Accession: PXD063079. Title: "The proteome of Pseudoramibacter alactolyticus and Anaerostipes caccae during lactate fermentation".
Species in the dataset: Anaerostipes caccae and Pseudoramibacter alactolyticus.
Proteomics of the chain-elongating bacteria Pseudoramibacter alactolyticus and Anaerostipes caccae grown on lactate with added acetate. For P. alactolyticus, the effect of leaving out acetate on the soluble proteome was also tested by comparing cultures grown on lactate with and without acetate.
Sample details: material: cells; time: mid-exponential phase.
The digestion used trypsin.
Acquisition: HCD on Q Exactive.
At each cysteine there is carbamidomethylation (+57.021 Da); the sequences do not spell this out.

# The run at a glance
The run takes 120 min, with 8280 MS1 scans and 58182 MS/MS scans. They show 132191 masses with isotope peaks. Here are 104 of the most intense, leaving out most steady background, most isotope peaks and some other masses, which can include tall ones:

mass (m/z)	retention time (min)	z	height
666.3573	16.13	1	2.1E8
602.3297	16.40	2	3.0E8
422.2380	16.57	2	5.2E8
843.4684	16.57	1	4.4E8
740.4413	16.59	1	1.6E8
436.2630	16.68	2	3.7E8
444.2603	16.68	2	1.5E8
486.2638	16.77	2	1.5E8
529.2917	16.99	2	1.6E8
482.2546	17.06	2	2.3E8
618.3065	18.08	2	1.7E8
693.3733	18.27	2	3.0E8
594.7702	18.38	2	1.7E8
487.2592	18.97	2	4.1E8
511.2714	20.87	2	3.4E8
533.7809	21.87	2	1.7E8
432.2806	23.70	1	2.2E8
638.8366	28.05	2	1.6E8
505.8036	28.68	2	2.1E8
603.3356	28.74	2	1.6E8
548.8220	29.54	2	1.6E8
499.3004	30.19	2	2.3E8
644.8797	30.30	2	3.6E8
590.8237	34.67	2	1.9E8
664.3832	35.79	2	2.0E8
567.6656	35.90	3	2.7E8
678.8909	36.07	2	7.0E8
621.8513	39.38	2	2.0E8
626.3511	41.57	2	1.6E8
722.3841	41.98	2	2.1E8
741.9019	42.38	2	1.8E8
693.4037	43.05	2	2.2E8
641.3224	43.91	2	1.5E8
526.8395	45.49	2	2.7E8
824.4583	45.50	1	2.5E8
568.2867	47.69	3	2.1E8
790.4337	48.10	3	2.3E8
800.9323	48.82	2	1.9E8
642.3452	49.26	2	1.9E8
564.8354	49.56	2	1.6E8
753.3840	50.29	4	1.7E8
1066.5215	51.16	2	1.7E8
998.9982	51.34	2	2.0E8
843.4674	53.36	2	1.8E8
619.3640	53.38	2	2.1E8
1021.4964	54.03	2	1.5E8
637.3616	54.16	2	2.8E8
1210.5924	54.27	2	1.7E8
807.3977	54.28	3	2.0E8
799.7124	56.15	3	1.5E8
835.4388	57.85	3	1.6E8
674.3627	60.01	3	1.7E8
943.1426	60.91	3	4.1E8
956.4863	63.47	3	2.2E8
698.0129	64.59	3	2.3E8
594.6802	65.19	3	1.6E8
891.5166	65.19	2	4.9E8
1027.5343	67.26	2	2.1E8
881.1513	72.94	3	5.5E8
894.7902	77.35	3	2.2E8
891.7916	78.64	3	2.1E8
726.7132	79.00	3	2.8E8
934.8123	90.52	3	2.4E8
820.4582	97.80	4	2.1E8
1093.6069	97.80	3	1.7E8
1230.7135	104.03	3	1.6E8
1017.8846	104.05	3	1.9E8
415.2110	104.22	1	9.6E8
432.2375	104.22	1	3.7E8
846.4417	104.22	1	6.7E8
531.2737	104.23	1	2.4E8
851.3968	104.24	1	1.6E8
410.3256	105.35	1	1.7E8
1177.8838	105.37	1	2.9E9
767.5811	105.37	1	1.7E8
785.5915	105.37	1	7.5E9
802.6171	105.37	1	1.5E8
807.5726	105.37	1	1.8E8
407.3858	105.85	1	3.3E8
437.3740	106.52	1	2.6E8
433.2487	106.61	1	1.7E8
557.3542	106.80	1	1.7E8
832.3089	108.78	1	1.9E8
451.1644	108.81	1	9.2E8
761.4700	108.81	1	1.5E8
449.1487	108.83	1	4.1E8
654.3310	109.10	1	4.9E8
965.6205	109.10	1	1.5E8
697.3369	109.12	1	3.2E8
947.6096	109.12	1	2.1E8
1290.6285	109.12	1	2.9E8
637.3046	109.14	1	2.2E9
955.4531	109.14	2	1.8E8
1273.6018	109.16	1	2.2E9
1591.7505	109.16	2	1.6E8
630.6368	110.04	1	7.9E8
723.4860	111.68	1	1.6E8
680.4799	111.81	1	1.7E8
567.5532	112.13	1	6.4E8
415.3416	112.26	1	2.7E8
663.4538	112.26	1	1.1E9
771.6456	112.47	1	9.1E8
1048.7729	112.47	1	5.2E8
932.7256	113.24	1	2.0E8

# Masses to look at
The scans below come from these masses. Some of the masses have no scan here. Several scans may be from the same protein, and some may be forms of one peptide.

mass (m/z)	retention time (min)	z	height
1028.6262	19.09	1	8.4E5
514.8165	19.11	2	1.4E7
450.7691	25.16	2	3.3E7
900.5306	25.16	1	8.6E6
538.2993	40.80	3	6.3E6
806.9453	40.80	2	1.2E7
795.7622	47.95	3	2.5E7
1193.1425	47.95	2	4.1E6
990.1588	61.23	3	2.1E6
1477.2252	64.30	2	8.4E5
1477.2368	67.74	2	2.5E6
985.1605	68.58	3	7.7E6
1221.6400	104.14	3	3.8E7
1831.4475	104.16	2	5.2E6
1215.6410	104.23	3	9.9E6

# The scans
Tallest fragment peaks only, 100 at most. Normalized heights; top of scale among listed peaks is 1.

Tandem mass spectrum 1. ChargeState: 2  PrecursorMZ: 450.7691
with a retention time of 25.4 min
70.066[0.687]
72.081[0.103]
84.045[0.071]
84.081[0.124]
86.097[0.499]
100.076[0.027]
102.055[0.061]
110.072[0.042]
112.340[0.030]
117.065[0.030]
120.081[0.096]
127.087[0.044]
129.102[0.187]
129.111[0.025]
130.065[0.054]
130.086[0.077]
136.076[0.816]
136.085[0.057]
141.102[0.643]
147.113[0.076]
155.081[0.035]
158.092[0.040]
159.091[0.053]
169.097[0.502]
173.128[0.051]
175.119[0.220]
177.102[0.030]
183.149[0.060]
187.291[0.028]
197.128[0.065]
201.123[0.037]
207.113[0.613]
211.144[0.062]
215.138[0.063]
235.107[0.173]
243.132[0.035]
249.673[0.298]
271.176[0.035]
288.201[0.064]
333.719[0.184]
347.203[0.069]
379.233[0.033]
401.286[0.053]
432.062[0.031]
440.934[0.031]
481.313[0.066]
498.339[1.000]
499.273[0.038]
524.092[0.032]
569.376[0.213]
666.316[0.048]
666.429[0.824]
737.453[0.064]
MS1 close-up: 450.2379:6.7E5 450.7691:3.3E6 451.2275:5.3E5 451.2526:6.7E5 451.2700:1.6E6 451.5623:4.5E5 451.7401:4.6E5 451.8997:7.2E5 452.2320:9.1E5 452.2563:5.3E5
Annotation: {"175.12": "y1+ +R", "288.20": "y2+ +L", "401.29": "y3+ +L", "498.34": "y4+ +P", "249.67": "y4++", "569.38": "y5+ +A", "666.43": "y6+ +P", "333.72": "y6++", "235.11": "b2+ +YA", "158.09": "y1-NH3+", "271.18": "y2-NH3+", "481.31": "y4-NH3+", "207.11": "a2+", "141.10": "AP-CO internal", "169.10": "AP internal", "183.15": "PL-CO internal", "211.14": "PL internal", "379.23": "PAPL internal", "70.07": "immonium P", "86.10": "immonium L/I", "136.08": "immonium Y"}
Proposed peptide: YAPAPLLR
How sure: high
Lower-ranked matches: none found
Source protein: 3-hydroxybutyryl-CoA dehydrogenase (HMP0721_1665, E6MHW0)

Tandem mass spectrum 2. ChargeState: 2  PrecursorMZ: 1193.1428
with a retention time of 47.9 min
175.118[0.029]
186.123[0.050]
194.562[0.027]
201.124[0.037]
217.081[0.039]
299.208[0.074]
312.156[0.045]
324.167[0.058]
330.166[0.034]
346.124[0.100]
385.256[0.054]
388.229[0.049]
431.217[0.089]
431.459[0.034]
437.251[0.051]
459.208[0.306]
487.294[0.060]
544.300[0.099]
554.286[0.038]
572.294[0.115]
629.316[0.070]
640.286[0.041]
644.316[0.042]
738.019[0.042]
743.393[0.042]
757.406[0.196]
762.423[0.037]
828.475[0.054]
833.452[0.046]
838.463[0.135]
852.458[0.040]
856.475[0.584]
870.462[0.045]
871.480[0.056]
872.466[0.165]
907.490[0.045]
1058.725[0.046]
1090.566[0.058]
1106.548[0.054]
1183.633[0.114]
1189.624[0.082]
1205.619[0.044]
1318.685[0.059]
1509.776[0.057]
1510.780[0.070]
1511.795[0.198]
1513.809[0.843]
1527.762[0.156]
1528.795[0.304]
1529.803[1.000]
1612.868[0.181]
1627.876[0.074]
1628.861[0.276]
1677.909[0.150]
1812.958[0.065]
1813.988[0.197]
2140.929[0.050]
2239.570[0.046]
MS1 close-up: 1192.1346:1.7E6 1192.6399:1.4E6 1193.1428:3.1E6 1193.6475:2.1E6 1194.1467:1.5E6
Annotation: {"175.12": "y1+ +R", "388.23": "y3+ +VN", "487.29": "y4+ +V", "762.42": "y7+ +AGF", "833.45": "y8+ +A", "1090.57": "y10+ +QE", "1189.62": "y11+ +V", "1529.80": "y14+ +P(+15.99)VQ", "1628.86": "y15+ +V", "1813.99": "y17+ +GK", "907.49": "y17++", "201.12": "b2+ +IS", "330.17": "b3+ +E", "459.21": "b4+ +E", "572.29": "b5+ +I", "629.32": "b6+ +G", "757.41": "b7+ +K", "856.48": "b8+ +V", "1511.80": "y14-H2O+", "870.46": "y16-NH3++", "312.16": "b3-H2O+", "554.29": "b5-H2O+", "838.46": "b8-H2O+", "544.30": "a5+", "828.48": "a8+", "186.12": "GK internal", "217.08": "SE internal", "299.21": "IGK internal", "346.12": "SEE internal"}
Proposed peptide: ISEEIGKVP(+15.99)VQVQEAAGFVVNR
How sure: medium
Lower-ranked matches: none found
Source protein: 3-hydroxybutyryl-CoA dehydrogenase (HMP0721_1665, E6MHW0), if the peptide is right

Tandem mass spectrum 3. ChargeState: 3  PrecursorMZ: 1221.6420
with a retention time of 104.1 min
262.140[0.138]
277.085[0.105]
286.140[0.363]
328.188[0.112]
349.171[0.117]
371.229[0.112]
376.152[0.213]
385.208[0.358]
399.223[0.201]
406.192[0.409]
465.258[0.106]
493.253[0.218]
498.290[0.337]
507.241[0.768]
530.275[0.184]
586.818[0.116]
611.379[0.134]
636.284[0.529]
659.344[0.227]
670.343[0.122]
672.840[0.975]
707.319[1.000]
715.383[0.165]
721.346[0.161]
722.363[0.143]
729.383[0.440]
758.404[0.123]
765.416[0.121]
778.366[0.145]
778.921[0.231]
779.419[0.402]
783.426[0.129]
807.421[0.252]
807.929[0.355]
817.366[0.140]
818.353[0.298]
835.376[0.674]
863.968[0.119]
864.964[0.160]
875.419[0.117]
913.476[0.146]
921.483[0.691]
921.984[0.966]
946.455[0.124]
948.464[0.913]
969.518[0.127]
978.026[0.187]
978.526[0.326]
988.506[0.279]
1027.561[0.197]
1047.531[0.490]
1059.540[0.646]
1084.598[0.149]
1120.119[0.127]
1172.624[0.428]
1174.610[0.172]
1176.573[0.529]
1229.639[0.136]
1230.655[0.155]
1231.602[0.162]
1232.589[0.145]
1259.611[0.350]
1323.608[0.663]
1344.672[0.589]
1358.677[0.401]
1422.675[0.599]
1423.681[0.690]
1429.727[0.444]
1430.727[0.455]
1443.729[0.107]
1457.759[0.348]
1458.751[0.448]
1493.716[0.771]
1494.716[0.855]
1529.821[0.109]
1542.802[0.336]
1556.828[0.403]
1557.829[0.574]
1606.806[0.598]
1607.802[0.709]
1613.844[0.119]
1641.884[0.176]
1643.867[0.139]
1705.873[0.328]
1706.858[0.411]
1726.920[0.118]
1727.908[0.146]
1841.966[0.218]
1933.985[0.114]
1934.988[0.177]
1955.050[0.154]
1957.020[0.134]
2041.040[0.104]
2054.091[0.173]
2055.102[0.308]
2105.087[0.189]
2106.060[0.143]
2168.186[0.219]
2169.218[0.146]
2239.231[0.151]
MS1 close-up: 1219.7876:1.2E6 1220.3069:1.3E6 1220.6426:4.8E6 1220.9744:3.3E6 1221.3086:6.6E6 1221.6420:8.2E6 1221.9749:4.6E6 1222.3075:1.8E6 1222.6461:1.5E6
Annotation: {"262.14": "y2+ +DK", "349.17": "y3+ +S", "406.19": "y4+ +G", "507.24": "y5+ +T", "636.28": "y6+ +E", "707.32": "y7+ +A", "835.38": "y8+ +Q", "948.46": "y9+ +L", "1047.53": "y10+ +V", "1176.57": "y11+ +E", "1323.61": "y12+ +M(+15.99)", "1422.68": "y13+ +V", "1493.72": "y14+ +A", "1606.81": "y15+ +L", "1705.87": "y16+ +V", "1933.99": "y18+ +DI", "493.25": "b5+", "721.35": "b7+ +PM", "778.37": "b8+ +G", "875.42": "b9+ +P", "988.51": "b10+ +L", "1059.54": "b11+ +A", "530.28": "b11++", "1172.62": "b12+ +L", "586.82": "b12++", "1229.64": "b13+ +G", "1344.67": "b14+ +D", "672.84": "b14++", "1457.76": "b15+ +L", "729.38": "b15++", "1556.83": "b16+ +V", "778.92": "b16++", "1613.84": "b17+ +G", "807.42": "b17++", "1726.92": "b18+ +L", "863.97": "b18++", "1841.97": "b19+ +D", "921.48": "b19++", "1955.05": "b20+ +I", "978.03": "b20++", "2054.09": "b21+ +V", "1027.56": "b21++", "817.37": "y8-H2O+", "818.35": "y8-NH3+", "1259.61": "y12-CH4SO+", "1358.68": "y13-CH4SO+", "1542.80": "y15-CH4SO+", "1643.87": "y32-H2O++", "969.52": "b20-NH3++", "465.26": "a5+", "277.09": "M(+15.99)E internal", "286.14": "LGD internal", "328.19": "DLV internal", "376.15": "VM(+15.99)E internal", "385.21": "GDLV internal", "399.22": "LGDL internal", "779.42": "b16++ M+1", "807.93": "b17++ M+1", "921.98": "b19++ M+1", "978.53": "b20++ M+1", "1423.68": "y13+ M+1", "1458.75": "b15+ M+1", "1494.72": "y14+ M+1", "1557.83": "b16+ M+1", "1607.80": "y15+ M+1", "1934.99": "y18+ M+1", "2055.10": "b21+ M+1"}
Proposed peptide: LGANHPMGPLALGDLVGLDIVLAVM(+15.99)EVLQAETGSDK isolated at M+3
How sure: high
Lower-ranked matches: none found
Source protein: 3-hydroxybutyryl-CoA dehydrogenase (HMP0721_1665, E6MHW0)

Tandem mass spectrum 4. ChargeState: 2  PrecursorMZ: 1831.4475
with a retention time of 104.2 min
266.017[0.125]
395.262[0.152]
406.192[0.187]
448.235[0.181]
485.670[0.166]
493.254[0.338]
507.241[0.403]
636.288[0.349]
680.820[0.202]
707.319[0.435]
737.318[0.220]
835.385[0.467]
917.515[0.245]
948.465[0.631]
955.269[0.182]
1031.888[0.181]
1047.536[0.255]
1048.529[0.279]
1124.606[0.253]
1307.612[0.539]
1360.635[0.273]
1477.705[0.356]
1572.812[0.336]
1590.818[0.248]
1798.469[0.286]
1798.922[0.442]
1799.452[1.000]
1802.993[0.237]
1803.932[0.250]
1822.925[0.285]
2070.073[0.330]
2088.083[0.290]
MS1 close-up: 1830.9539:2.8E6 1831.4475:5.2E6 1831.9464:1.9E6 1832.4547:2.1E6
Annotation: {"406.19": "y4+", "507.24": "y5+ +T", "636.29": "y6+ +E", "707.32": "y7+ +A", "835.39": "y8+ +Q", "948.47": "y9+ +L", "1047.54": "y10+ +V", "1307.61": "y12+ +ME", "1477.71": "y14+ +AV", "1590.82": "y15+ +L", "1802.99": "y17+ +IV", "2088.08": "y20+ +GLD", "493.25": "b5+", "1572.81": "b16+", "2070.07": "b21+", "1798.47": "precursor-CH4SO++"}
Proposed peptide: LGANHPM(+15.99)GPLALGDLVGLDIVLAVMEVLQAETGSDK isolated at M+2
How sure: medium
Lower-ranked matches: LGANHP(+15.99)MGPLALGDLVGLDIVLAVMEVLQAETGSDK isolated at M+2 (very low); LGANHPMGP(+15.99)LALGDLVGLDIVLAVMEVLQAETGSDK isolated at M+2 (very low)
Same sequence; the site is what is uncertain.
Source protein: 3-hydroxybutyryl-CoA dehydrogenase (HMP0721_1665, E6MHW0)

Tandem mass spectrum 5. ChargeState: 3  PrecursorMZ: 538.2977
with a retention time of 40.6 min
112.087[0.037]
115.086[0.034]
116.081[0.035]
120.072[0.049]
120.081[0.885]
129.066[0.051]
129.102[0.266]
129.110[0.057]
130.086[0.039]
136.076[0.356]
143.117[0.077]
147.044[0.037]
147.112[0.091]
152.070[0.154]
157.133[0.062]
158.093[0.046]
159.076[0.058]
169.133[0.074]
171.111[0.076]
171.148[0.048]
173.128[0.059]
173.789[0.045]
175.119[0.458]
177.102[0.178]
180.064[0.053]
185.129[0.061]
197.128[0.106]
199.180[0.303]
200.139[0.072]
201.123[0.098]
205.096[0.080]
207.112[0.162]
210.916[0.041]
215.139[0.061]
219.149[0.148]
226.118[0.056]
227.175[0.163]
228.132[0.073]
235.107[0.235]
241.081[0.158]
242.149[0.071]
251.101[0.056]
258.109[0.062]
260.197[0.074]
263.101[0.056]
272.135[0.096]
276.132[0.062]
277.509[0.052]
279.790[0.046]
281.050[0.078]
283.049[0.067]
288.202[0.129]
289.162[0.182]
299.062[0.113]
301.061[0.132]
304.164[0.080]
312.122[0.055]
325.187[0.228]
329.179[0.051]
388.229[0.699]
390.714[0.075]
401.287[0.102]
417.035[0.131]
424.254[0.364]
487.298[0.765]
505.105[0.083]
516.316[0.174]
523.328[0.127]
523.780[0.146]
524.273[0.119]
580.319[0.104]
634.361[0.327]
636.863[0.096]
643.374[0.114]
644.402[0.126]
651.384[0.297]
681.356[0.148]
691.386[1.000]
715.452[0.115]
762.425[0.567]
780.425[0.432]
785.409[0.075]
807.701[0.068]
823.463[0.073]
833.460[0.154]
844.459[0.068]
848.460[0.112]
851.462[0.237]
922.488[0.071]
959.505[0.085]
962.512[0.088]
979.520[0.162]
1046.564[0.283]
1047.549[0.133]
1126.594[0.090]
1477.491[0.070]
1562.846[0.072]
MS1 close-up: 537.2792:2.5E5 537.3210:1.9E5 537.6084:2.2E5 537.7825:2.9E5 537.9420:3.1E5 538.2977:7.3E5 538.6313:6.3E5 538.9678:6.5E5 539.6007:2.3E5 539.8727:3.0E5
Annotation: {"175.12": "y1+ +R", "289.16": "y2+ +N", "388.23": "y3+ +V", "487.30": "y4+ +V", "634.36": "y5+ +F", "691.39": "y6+ +G", "762.43": "y7+ +A", "833.46": "y8+ +A", "962.51": "y9+ +E", "197.13": "b2+ +VP", "424.25": "b4+ +VQ", "523.33": "b5+ +V", "651.38": "b6+ +Q", "780.43": "b7+ +E", "851.46": "b8+ +A", "922.49": "b9+ +A", "979.52": "b10+ +G", "1126.59": "b11+ +F", "158.09": "y1-NH3+", "272.14": "y2-NH3+", "169.13": "a2+", "823.46": "a8+", "129.07": "AG internal", "177.10": "GF-CO internal", "200.14": "VQ-CO internal", "205.10": "GF internal", "228.13": "VQ internal", "258.11": "QE internal", "276.13": "AGF internal", "304.16": "GFV internal", "325.19": "PVQ internal", "681.36": "PVQVQE internal", "112.09": "immonium R-NH3", "120.08": "immonium F"}
Proposed peptide: VPVQVQEAAGFVVNR
How sure: high
Lower-ranked matches: none found
Source protein: 3-hydroxybutyryl-CoA dehydrogenase (HMP0721_1665, E6MHW0)

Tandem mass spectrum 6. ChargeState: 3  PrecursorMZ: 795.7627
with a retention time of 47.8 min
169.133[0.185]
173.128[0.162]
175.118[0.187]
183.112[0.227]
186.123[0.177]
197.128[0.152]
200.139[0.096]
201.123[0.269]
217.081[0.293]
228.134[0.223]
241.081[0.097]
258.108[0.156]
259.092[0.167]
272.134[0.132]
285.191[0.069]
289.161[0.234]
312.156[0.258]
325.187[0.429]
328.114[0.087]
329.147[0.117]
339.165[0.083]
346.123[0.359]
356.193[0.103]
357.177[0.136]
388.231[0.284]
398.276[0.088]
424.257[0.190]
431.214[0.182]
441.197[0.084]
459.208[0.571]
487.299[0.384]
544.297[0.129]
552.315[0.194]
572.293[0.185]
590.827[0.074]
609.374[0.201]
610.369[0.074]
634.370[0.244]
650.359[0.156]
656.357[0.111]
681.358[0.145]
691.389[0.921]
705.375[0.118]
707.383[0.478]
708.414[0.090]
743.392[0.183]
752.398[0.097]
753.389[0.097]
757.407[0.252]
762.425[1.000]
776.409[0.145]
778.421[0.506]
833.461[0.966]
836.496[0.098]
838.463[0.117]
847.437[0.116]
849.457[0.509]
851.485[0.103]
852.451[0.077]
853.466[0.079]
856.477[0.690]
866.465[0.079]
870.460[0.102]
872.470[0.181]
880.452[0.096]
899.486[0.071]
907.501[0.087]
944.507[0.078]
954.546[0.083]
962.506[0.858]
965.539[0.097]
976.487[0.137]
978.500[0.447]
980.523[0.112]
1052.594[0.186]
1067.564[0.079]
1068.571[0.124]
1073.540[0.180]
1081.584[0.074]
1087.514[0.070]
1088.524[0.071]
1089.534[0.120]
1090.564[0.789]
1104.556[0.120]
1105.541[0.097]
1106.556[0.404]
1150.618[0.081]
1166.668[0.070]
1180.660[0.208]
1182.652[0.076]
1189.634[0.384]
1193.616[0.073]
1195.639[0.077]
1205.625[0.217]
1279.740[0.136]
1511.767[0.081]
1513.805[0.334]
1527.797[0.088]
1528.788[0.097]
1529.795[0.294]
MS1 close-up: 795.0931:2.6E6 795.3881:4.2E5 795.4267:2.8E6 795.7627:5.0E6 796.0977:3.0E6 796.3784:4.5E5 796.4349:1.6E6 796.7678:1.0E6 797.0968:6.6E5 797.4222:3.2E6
Annotation: none
Proposed peptide: unknown

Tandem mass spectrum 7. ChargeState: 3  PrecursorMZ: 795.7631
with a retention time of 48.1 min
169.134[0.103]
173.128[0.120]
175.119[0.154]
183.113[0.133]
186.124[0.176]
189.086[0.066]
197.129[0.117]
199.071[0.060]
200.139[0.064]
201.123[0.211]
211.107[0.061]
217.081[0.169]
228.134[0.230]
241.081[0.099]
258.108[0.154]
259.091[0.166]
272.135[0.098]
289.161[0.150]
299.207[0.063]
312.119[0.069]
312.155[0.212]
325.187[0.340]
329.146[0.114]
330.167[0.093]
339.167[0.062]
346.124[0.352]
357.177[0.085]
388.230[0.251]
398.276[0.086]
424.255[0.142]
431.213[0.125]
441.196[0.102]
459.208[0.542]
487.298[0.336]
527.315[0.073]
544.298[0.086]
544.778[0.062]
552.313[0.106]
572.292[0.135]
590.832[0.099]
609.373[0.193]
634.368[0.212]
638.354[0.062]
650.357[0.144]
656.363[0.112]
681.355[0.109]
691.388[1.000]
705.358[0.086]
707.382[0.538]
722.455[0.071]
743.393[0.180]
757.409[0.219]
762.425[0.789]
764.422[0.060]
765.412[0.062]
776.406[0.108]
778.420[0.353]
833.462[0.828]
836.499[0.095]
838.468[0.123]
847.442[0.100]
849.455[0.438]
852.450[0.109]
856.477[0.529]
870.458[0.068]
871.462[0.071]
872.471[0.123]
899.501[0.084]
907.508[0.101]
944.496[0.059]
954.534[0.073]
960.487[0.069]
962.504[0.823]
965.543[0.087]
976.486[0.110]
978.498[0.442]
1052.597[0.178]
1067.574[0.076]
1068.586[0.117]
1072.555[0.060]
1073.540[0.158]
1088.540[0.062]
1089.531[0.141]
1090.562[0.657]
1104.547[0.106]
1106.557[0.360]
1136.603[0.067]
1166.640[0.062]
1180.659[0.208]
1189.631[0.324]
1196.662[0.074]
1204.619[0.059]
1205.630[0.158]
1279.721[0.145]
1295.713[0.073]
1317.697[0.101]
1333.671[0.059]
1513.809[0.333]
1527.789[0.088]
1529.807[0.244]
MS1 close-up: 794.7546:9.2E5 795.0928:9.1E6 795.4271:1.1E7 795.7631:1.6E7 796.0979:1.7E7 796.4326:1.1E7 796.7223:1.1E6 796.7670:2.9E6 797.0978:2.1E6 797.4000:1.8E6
Annotation: none
Proposed peptide: unidentified

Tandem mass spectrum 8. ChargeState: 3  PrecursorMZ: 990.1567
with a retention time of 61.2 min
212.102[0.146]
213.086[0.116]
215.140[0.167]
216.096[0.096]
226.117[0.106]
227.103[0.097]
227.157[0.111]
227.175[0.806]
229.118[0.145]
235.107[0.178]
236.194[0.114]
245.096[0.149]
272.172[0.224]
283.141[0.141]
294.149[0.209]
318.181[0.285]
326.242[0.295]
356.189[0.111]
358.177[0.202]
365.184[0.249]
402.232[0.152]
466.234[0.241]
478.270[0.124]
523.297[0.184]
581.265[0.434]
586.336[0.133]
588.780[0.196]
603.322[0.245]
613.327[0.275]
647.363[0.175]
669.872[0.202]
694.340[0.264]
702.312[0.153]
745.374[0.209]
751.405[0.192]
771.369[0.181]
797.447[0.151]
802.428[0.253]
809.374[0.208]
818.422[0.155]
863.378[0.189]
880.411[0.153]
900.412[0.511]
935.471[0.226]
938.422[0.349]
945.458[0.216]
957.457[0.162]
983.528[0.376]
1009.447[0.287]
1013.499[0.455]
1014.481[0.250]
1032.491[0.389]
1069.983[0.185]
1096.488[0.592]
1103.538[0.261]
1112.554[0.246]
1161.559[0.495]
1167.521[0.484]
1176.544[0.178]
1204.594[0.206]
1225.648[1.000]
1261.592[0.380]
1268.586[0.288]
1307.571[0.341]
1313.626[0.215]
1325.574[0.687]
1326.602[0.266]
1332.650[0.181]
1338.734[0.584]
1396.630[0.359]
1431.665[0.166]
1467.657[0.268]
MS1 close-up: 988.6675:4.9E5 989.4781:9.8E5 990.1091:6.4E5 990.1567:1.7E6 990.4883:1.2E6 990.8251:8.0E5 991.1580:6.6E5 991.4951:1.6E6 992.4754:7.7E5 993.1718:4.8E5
Annotation: {"294.15": "y2+ +M(+15.99)K", "365.18": "y3+ +A", "466.23": "y4+ +T", "581.27": "y5+ +D", "694.34": "y6+ +I", "809.37": "y7+ +D", "938.42": "y8+ +E", "1009.45": "y9+ +A", "1096.49": "y10+ +S", "1167.52": "y11+ +A", "1268.59": "y12+ +T", "1325.57": "y13+ +G", "1396.63": "y14+ +A", "1467.66": "y15+ +A", "227.18": "b2+ +IL", "326.24": "b3+ +V", "797.45": "b7+", "983.53": "b9+ +EG", "1225.65": "b11+ +IE", "1338.73": "b12+ +I", "745.37": "y7-CH4SO+", "945.46": "y9-CH4SO+", "1032.49": "y10-CH4SO+", "1261.59": "y13-CH4SO+", "1307.57": "y13-H2O+", "229.12": "DI internal", "235.11": "YA internal", "245.10": "PM(+15.99) internal"}
Proposed peptide: ILVPM(+15.99)INEGIEIYAAGTASAEDIDTAM(+15.99)K
How sure: high
Lower-ranked matches: none found
Source protein: 3-hydroxybutyryl-CoA dehydrogenase (HMP0721_1665, E6MHW0)

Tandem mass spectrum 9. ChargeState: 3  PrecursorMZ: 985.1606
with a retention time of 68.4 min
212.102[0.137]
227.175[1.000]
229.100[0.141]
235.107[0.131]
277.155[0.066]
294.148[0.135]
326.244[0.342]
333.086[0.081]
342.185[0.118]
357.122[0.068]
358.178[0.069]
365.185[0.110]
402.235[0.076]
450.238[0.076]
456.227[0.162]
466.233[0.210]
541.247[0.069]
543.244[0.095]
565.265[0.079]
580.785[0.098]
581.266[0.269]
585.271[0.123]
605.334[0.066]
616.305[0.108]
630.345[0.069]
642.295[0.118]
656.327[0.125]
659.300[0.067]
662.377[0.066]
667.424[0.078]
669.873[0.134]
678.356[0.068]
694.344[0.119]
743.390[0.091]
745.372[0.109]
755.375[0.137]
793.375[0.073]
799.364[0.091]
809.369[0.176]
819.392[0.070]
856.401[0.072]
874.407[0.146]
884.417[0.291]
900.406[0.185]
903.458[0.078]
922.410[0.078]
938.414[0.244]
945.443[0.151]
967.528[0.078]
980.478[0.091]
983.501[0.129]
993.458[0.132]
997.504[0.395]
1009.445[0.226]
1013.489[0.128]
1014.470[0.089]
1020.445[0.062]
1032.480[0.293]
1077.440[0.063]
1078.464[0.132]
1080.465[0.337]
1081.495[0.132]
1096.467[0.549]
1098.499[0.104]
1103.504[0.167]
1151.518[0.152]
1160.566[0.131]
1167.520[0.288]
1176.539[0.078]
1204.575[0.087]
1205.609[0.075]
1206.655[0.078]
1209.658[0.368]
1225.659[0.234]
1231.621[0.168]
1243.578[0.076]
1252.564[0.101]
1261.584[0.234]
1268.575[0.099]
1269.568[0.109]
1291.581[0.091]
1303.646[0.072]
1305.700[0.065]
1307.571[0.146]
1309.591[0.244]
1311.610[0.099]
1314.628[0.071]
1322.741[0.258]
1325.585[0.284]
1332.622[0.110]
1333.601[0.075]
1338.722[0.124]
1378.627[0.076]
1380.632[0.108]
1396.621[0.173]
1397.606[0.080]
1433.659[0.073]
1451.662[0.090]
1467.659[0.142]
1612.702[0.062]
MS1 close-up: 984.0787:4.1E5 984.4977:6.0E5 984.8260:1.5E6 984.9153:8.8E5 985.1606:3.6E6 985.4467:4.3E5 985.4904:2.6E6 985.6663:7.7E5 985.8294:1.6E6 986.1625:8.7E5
Annotation: {"294.15": "y2+ +M(+15.99)K", "365.19": "y3+ +A", "466.23": "y4+ +T", "581.27": "y5+ +D", "694.34": "y6+ +I", "809.37": "y7+ +D", "938.41": "y8+ +E", "1009.45": "y9+ +A", "1096.47": "y10+ +S", "1167.52": "y11+ +A", "1268.58": "y12+ +T", "1325.59": "y13+ +G", "1396.62": "y14+ +A", "1467.66": "y15+ +A", "993.46": "y19++", "227.18": "b2+ +IL", "326.24": "b3+ +V", "667.42": "b6+ +PMI", "967.53": "b9+ +NEG", "1209.66": "b11+ +IE", "1322.74": "b12+ +I", "402.24": "y4-CH4SO+", "630.35": "y6-CH4SO+", "745.37": "y7-CH4SO+", "1032.48": "y10-CH4SO+", "1078.46": "y10-H2O+", "1204.58": "y12-CH4SO+", "1261.58": "y13-CH4SO+", "1307.57": "y13-H2O+", "1332.62": "y14-CH4SO+", "1378.63": "y14-H2O+", "1612.70": "y16-H2O+", "1305.70": "b12-NH3+", "229.10": "PM internal", "235.11": "YA internal", "277.16": "IY internal", "342.19": "PMI internal", "456.23": "PMIN internal", "585.27": "PMINE internal", "642.30": "PMINEG internal", "1269.57": "y12+ M+1"}
Proposed peptide: ILVPMINEGIEIYAAGTASAEDIDTAM(+15.99)K isolated at M+1
How sure: high
Lower-ranked matches: none found
Source protein: 3-hydroxybutyryl-CoA dehydrogenase (HMP0721_1665, E6MHW0)

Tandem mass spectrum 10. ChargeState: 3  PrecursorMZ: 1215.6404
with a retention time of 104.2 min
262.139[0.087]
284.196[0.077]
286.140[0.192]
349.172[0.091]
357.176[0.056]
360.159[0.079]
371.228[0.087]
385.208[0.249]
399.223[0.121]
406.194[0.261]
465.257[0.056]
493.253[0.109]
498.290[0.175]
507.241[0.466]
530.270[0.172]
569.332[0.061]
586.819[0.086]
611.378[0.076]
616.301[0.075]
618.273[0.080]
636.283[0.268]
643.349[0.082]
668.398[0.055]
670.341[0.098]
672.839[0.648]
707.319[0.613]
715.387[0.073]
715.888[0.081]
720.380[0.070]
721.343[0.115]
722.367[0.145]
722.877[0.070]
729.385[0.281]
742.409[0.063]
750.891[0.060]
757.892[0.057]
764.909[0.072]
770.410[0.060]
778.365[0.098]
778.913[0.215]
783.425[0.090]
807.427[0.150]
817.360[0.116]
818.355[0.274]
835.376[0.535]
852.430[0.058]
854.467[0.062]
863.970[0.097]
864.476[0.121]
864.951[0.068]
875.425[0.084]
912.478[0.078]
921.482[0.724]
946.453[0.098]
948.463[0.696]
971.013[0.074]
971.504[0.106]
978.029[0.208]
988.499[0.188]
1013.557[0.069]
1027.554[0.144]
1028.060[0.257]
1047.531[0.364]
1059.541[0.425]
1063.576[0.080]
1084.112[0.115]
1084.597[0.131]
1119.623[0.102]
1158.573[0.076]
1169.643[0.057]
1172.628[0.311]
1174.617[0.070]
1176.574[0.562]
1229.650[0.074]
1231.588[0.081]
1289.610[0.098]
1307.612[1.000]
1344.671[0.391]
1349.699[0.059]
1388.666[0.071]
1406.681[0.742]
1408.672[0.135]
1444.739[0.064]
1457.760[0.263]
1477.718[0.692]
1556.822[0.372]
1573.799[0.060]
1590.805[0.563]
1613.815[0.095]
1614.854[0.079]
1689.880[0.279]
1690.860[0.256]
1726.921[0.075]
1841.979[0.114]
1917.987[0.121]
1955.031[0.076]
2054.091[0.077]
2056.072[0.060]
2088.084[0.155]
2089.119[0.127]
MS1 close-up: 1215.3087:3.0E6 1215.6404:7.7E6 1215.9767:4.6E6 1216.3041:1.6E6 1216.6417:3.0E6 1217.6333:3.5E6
Annotation: {"262.14": "y2+ +DK", "349.17": "y3+ +S", "406.19": "y4+ +G", "507.24": "y5+ +T", "636.28": "y6+ +E", "707.32": "y7+ +A", "835.38": "y8+ +Q", "948.46": "y9+ +L", "1047.53": "y10+ +V", "1176.57": "y11+ +E", "1307.61": "y12+ +M", "1406.68": "y13+ +V", "1477.72": "y14+ +A", "1590.81": "y15+ +L", "1689.88": "y16+ +V", "1917.99": "y18+ +DI", "2088.08": "y20+ +GL", "493.25": "b5+", "721.34": "b7+ +PM", "778.37": "b8+ +G", "875.43": "b9+ +P", "988.50": "b10+ +L", "1059.54": "b11+ +A", "530.27": "b11++", "1172.63": "b12+ +L", "586.82": "b12++", "1229.65": "b13+ +G", "1344.67": "b14+ +D", "672.84": "b14++", "1457.76": "b15+ +L", "729.39": "b15++", "1556.82": "b16+ +V", "778.91": "b16++", "807.43": "b17++ +G", "1726.92": "b18+ +L", "863.97": "b18++", "1841.98": "b19+ +D", "921.48": "b19++", "1955.03": "b20+ +I", "978.03": "b20++", "2054.09": "b21+ +V", "1027.55": "b21++", "1084.11": "b22++ +L", "1119.62": "b23++ +A", "618.27": "y6-H2O+", "817.36": "y8-H2O+", "818.36": "y8-NH3+", "1158.57": "y11-H2O+", "1289.61": "y12-H2O+", "1388.67": "y13-H2O+", "1573.80": "y15-NH3+", "720.38": "b15-H2O++", "770.41": "b16-NH3++", "912.48": "b19-H2O++", "465.26": "a5+", "284.20": "VLA internal", "286.14": "LGD internal", "357.18": "ALGD internal", "360.16": "VME internal", "385.21": "GDLV internal", "399.22": "LGDL internal", "864.48": "b18++ M+1", "1028.06": "b21++ M+1"}
Proposed peptide: LGANHPMGPLALGDLVGLDIVLAVMEVLQAETGSDK isolated at M+1
How sure: high
Lower-ranked matches: none found
Source protein: 3-hydroxybutyryl-CoA dehydrogenase (HMP0721_1665, E6MHW0)

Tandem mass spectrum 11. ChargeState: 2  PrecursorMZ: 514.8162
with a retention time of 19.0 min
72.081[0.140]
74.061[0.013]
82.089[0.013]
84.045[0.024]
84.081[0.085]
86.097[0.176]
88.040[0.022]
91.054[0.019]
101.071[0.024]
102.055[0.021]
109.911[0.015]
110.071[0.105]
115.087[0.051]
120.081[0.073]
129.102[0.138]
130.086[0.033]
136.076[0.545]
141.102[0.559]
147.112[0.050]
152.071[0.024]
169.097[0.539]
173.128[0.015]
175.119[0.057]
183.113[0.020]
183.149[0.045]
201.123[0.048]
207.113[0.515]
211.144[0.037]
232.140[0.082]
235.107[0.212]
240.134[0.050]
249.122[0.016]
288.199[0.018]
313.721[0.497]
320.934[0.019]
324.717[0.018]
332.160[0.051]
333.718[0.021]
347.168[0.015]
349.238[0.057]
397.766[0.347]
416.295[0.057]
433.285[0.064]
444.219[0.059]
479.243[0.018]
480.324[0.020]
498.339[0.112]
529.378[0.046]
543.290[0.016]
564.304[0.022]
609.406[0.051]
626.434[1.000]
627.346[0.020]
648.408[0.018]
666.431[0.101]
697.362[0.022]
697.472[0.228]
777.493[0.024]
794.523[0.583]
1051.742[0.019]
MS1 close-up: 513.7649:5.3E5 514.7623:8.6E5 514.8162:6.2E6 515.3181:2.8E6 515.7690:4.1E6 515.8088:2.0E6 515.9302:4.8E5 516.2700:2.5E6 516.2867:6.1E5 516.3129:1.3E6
Against scan 1, this peptide measures about 128.09 Da heavier. The peaks in common include that scan's b2+. Shifted by that mass, divided by the ion's charge: scan 1's y2+ to 416.30 (y3+ here), y3+ to 529.38 (y4+ here), y4+ to 626.43 (y5+ here), y4++ to 313.72 (y5++ here), y5+ to 697.47 (y6+ here).
Annotation: {"147.11": "y1+ +K", "416.30": "y3+ +LR", "529.38": "y4+ +L", "626.43": "y5+ +P", "313.72": "y5++", "697.47": "y6+ +A", "349.24": "y6++", "794.52": "y7+ +P", "397.77": "y7++", "433.29": "y8++ +A", "235.11": "b2+ +YA", "332.16": "b3+ +P", "129.10": "y1-H2O+", "130.09": "y1-NH3+", "609.41": "y5-NH3+", "777.49": "y7-NH3+", "207.11": "a2+", "141.10": "AP-CO internal", "169.10": "AP internal", "183.15": "PL-CO internal", "211.14": "PL internal", "240.13": "APA internal", "84.08": "immonium K-NH3", "86.10": "immonium L/I", "136.08": "immonium Y"}
Proposed peptide: YAPAPLLRK
How sure: high
Lower-ranked matches: none found
Source protein: 3-hydroxybutyryl-CoA dehydrogenase (HMP0721_1665, E6MHW0)

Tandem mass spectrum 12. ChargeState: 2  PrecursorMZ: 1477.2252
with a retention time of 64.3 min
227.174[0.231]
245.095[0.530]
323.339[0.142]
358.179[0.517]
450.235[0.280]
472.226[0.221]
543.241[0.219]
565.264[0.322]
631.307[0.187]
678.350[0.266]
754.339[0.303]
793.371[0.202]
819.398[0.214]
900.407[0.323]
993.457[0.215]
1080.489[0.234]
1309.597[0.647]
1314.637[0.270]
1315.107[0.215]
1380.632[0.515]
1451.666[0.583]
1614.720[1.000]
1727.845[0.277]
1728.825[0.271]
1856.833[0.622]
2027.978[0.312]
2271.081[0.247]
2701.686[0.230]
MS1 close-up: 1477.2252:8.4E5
Annotation: {"450.24": "y4+", "565.26": "y5+ +D", "678.35": "y6+ +I", "793.37": "y7+ +D", "993.46": "y9+ +AE", "1080.49": "y10+ +S", "1309.60": "y13+ +GTA", "1380.63": "y14+ +A", "1451.67": "y15+ +A", "1614.72": "y16+ +Y", "1727.85": "y17+ +I", "1856.83": "y18+ +E", "227.17": "b2+ +IL", "245.10": "PM(+15.99) internal", "358.18": "PM(+15.99)I internal"}
Proposed peptide: ILVPM(+15.99)IN(+0.98)EGIEIYAAGTASAEDIDTAMK
How sure: medium
Lower-ranked matches: ILVPM(+15.99)INEGIEIYAAGTASAEDIDTAMK isolated at M+1 (very low)
Deamidation and a 13C precursor both add about 1 Da.
Source protein: 3-hydroxybutyryl-CoA dehydrogenase (HMP0721_1665, E6MHW0)

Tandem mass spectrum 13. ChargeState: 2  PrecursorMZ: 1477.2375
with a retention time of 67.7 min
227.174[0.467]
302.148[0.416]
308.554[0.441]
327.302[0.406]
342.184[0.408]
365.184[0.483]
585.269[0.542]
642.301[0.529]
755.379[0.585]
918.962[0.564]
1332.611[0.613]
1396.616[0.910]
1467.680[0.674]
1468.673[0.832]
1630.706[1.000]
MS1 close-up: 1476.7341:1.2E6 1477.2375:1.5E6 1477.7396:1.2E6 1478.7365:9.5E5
Annotation: {"365.18": "y3+ +AM(+15.99)K", "1396.62": "y14+", "1467.68": "y15+ +A", "1630.71": "y16+ +Y", "227.17": "b2+ +IL", "342.18": "PMI internal", "585.27": "PMINE internal", "1468.67": "y15+ M+1"}
Proposed peptide: ILVPMINEGIEIYAAGTASAEDIDTAM(+15.99)K isolated at M+1
How sure: low
Lower-ranked matches: none found
Source protein: 3-hydroxybutyryl-CoA dehydrogenase (HMP0721_1665, E6MHW0), if the peptide is right

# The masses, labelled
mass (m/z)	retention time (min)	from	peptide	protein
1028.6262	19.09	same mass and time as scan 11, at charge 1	YAPAPLLRK	3-hydroxybutyryl-CoA dehydrogenase (E6MHW0)
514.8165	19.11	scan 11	YAPAPLLRK	3-hydroxybutyryl-CoA dehydrogenase (E6MHW0)
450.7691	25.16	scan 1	YAPAPLLR	3-hydroxybutyryl-CoA dehydrogenase (E6MHW0)
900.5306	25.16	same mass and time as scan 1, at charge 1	YAPAPLLR	3-hydroxybutyryl-CoA dehydrogenase (E6MHW0)
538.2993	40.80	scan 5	VPVQVQEAAGFVVNR	3-hydroxybutyryl-CoA dehydrogenase (E6MHW0)
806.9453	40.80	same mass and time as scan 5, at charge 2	VPVQVQEAAGFVVNR	3-hydroxybutyryl-CoA dehydrogenase (E6MHW0)
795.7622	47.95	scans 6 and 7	unassigned	-
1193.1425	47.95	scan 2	ISEEIGKVP(+15.99)VQVQEAAGFVVNR (uncertain)	3-hydroxybutyryl-CoA dehydrogenase (E6MHW0), if the peptide is right
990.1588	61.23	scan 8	ILVPM(+15.99)INEGIEIYAAGTASAEDIDTAM(+15.99)K	3-hydroxybutyryl-CoA dehydrogenase (E6MHW0)
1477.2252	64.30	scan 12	ILVPM(+15.99)IN(+0.98)EGIEIYAAGTASAEDIDTAMK (uncertain)	3-hydroxybutyryl-CoA dehydrogenase (E6MHW0)
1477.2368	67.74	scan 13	ILVPMINEGIEIYAAGTASAEDIDTAM(+15.99)K isolated at M+1 (uncertain)	3-hydroxybutyryl-CoA dehydrogenase (E6MHW0), if the peptide is right
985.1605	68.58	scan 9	ILVPMINEGIEIYAAGTASAEDIDTAM(+15.99)K isolated at M+1	3-hydroxybutyryl-CoA dehydrogenase (E6MHW0)
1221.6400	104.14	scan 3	LGANHPMGPLALGDLVGLDIVLAVM(+15.99)EVLQAETGSDK isolated at M+3	3-hydroxybutyryl-CoA dehydrogenase (E6MHW0)
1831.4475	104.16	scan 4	LGANHPM(+15.99)GPLALGDLVGLDIVLAVMEVLQAETGSDK isolated at M+2 (site uncertain)	3-hydroxybutyryl-CoA dehydrogenase (E6MHW0)
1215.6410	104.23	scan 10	LGANHPMGPLALGDLVGLDIVLAVMEVLQAETGSDK isolated at M+1	3-hydroxybutyryl-CoA dehydrogenase (E6MHW0)

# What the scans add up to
- Scans 1, 3, 4, 5, 8, 9, 10, 11 and 12: 5 peptides of 3-hydroxybutyryl-CoA dehydrogenase (HMP0721_1665, E6MHW0). These scans cover residues 174-261 of its 281 residues. Scans 2 and 13 may belong here too.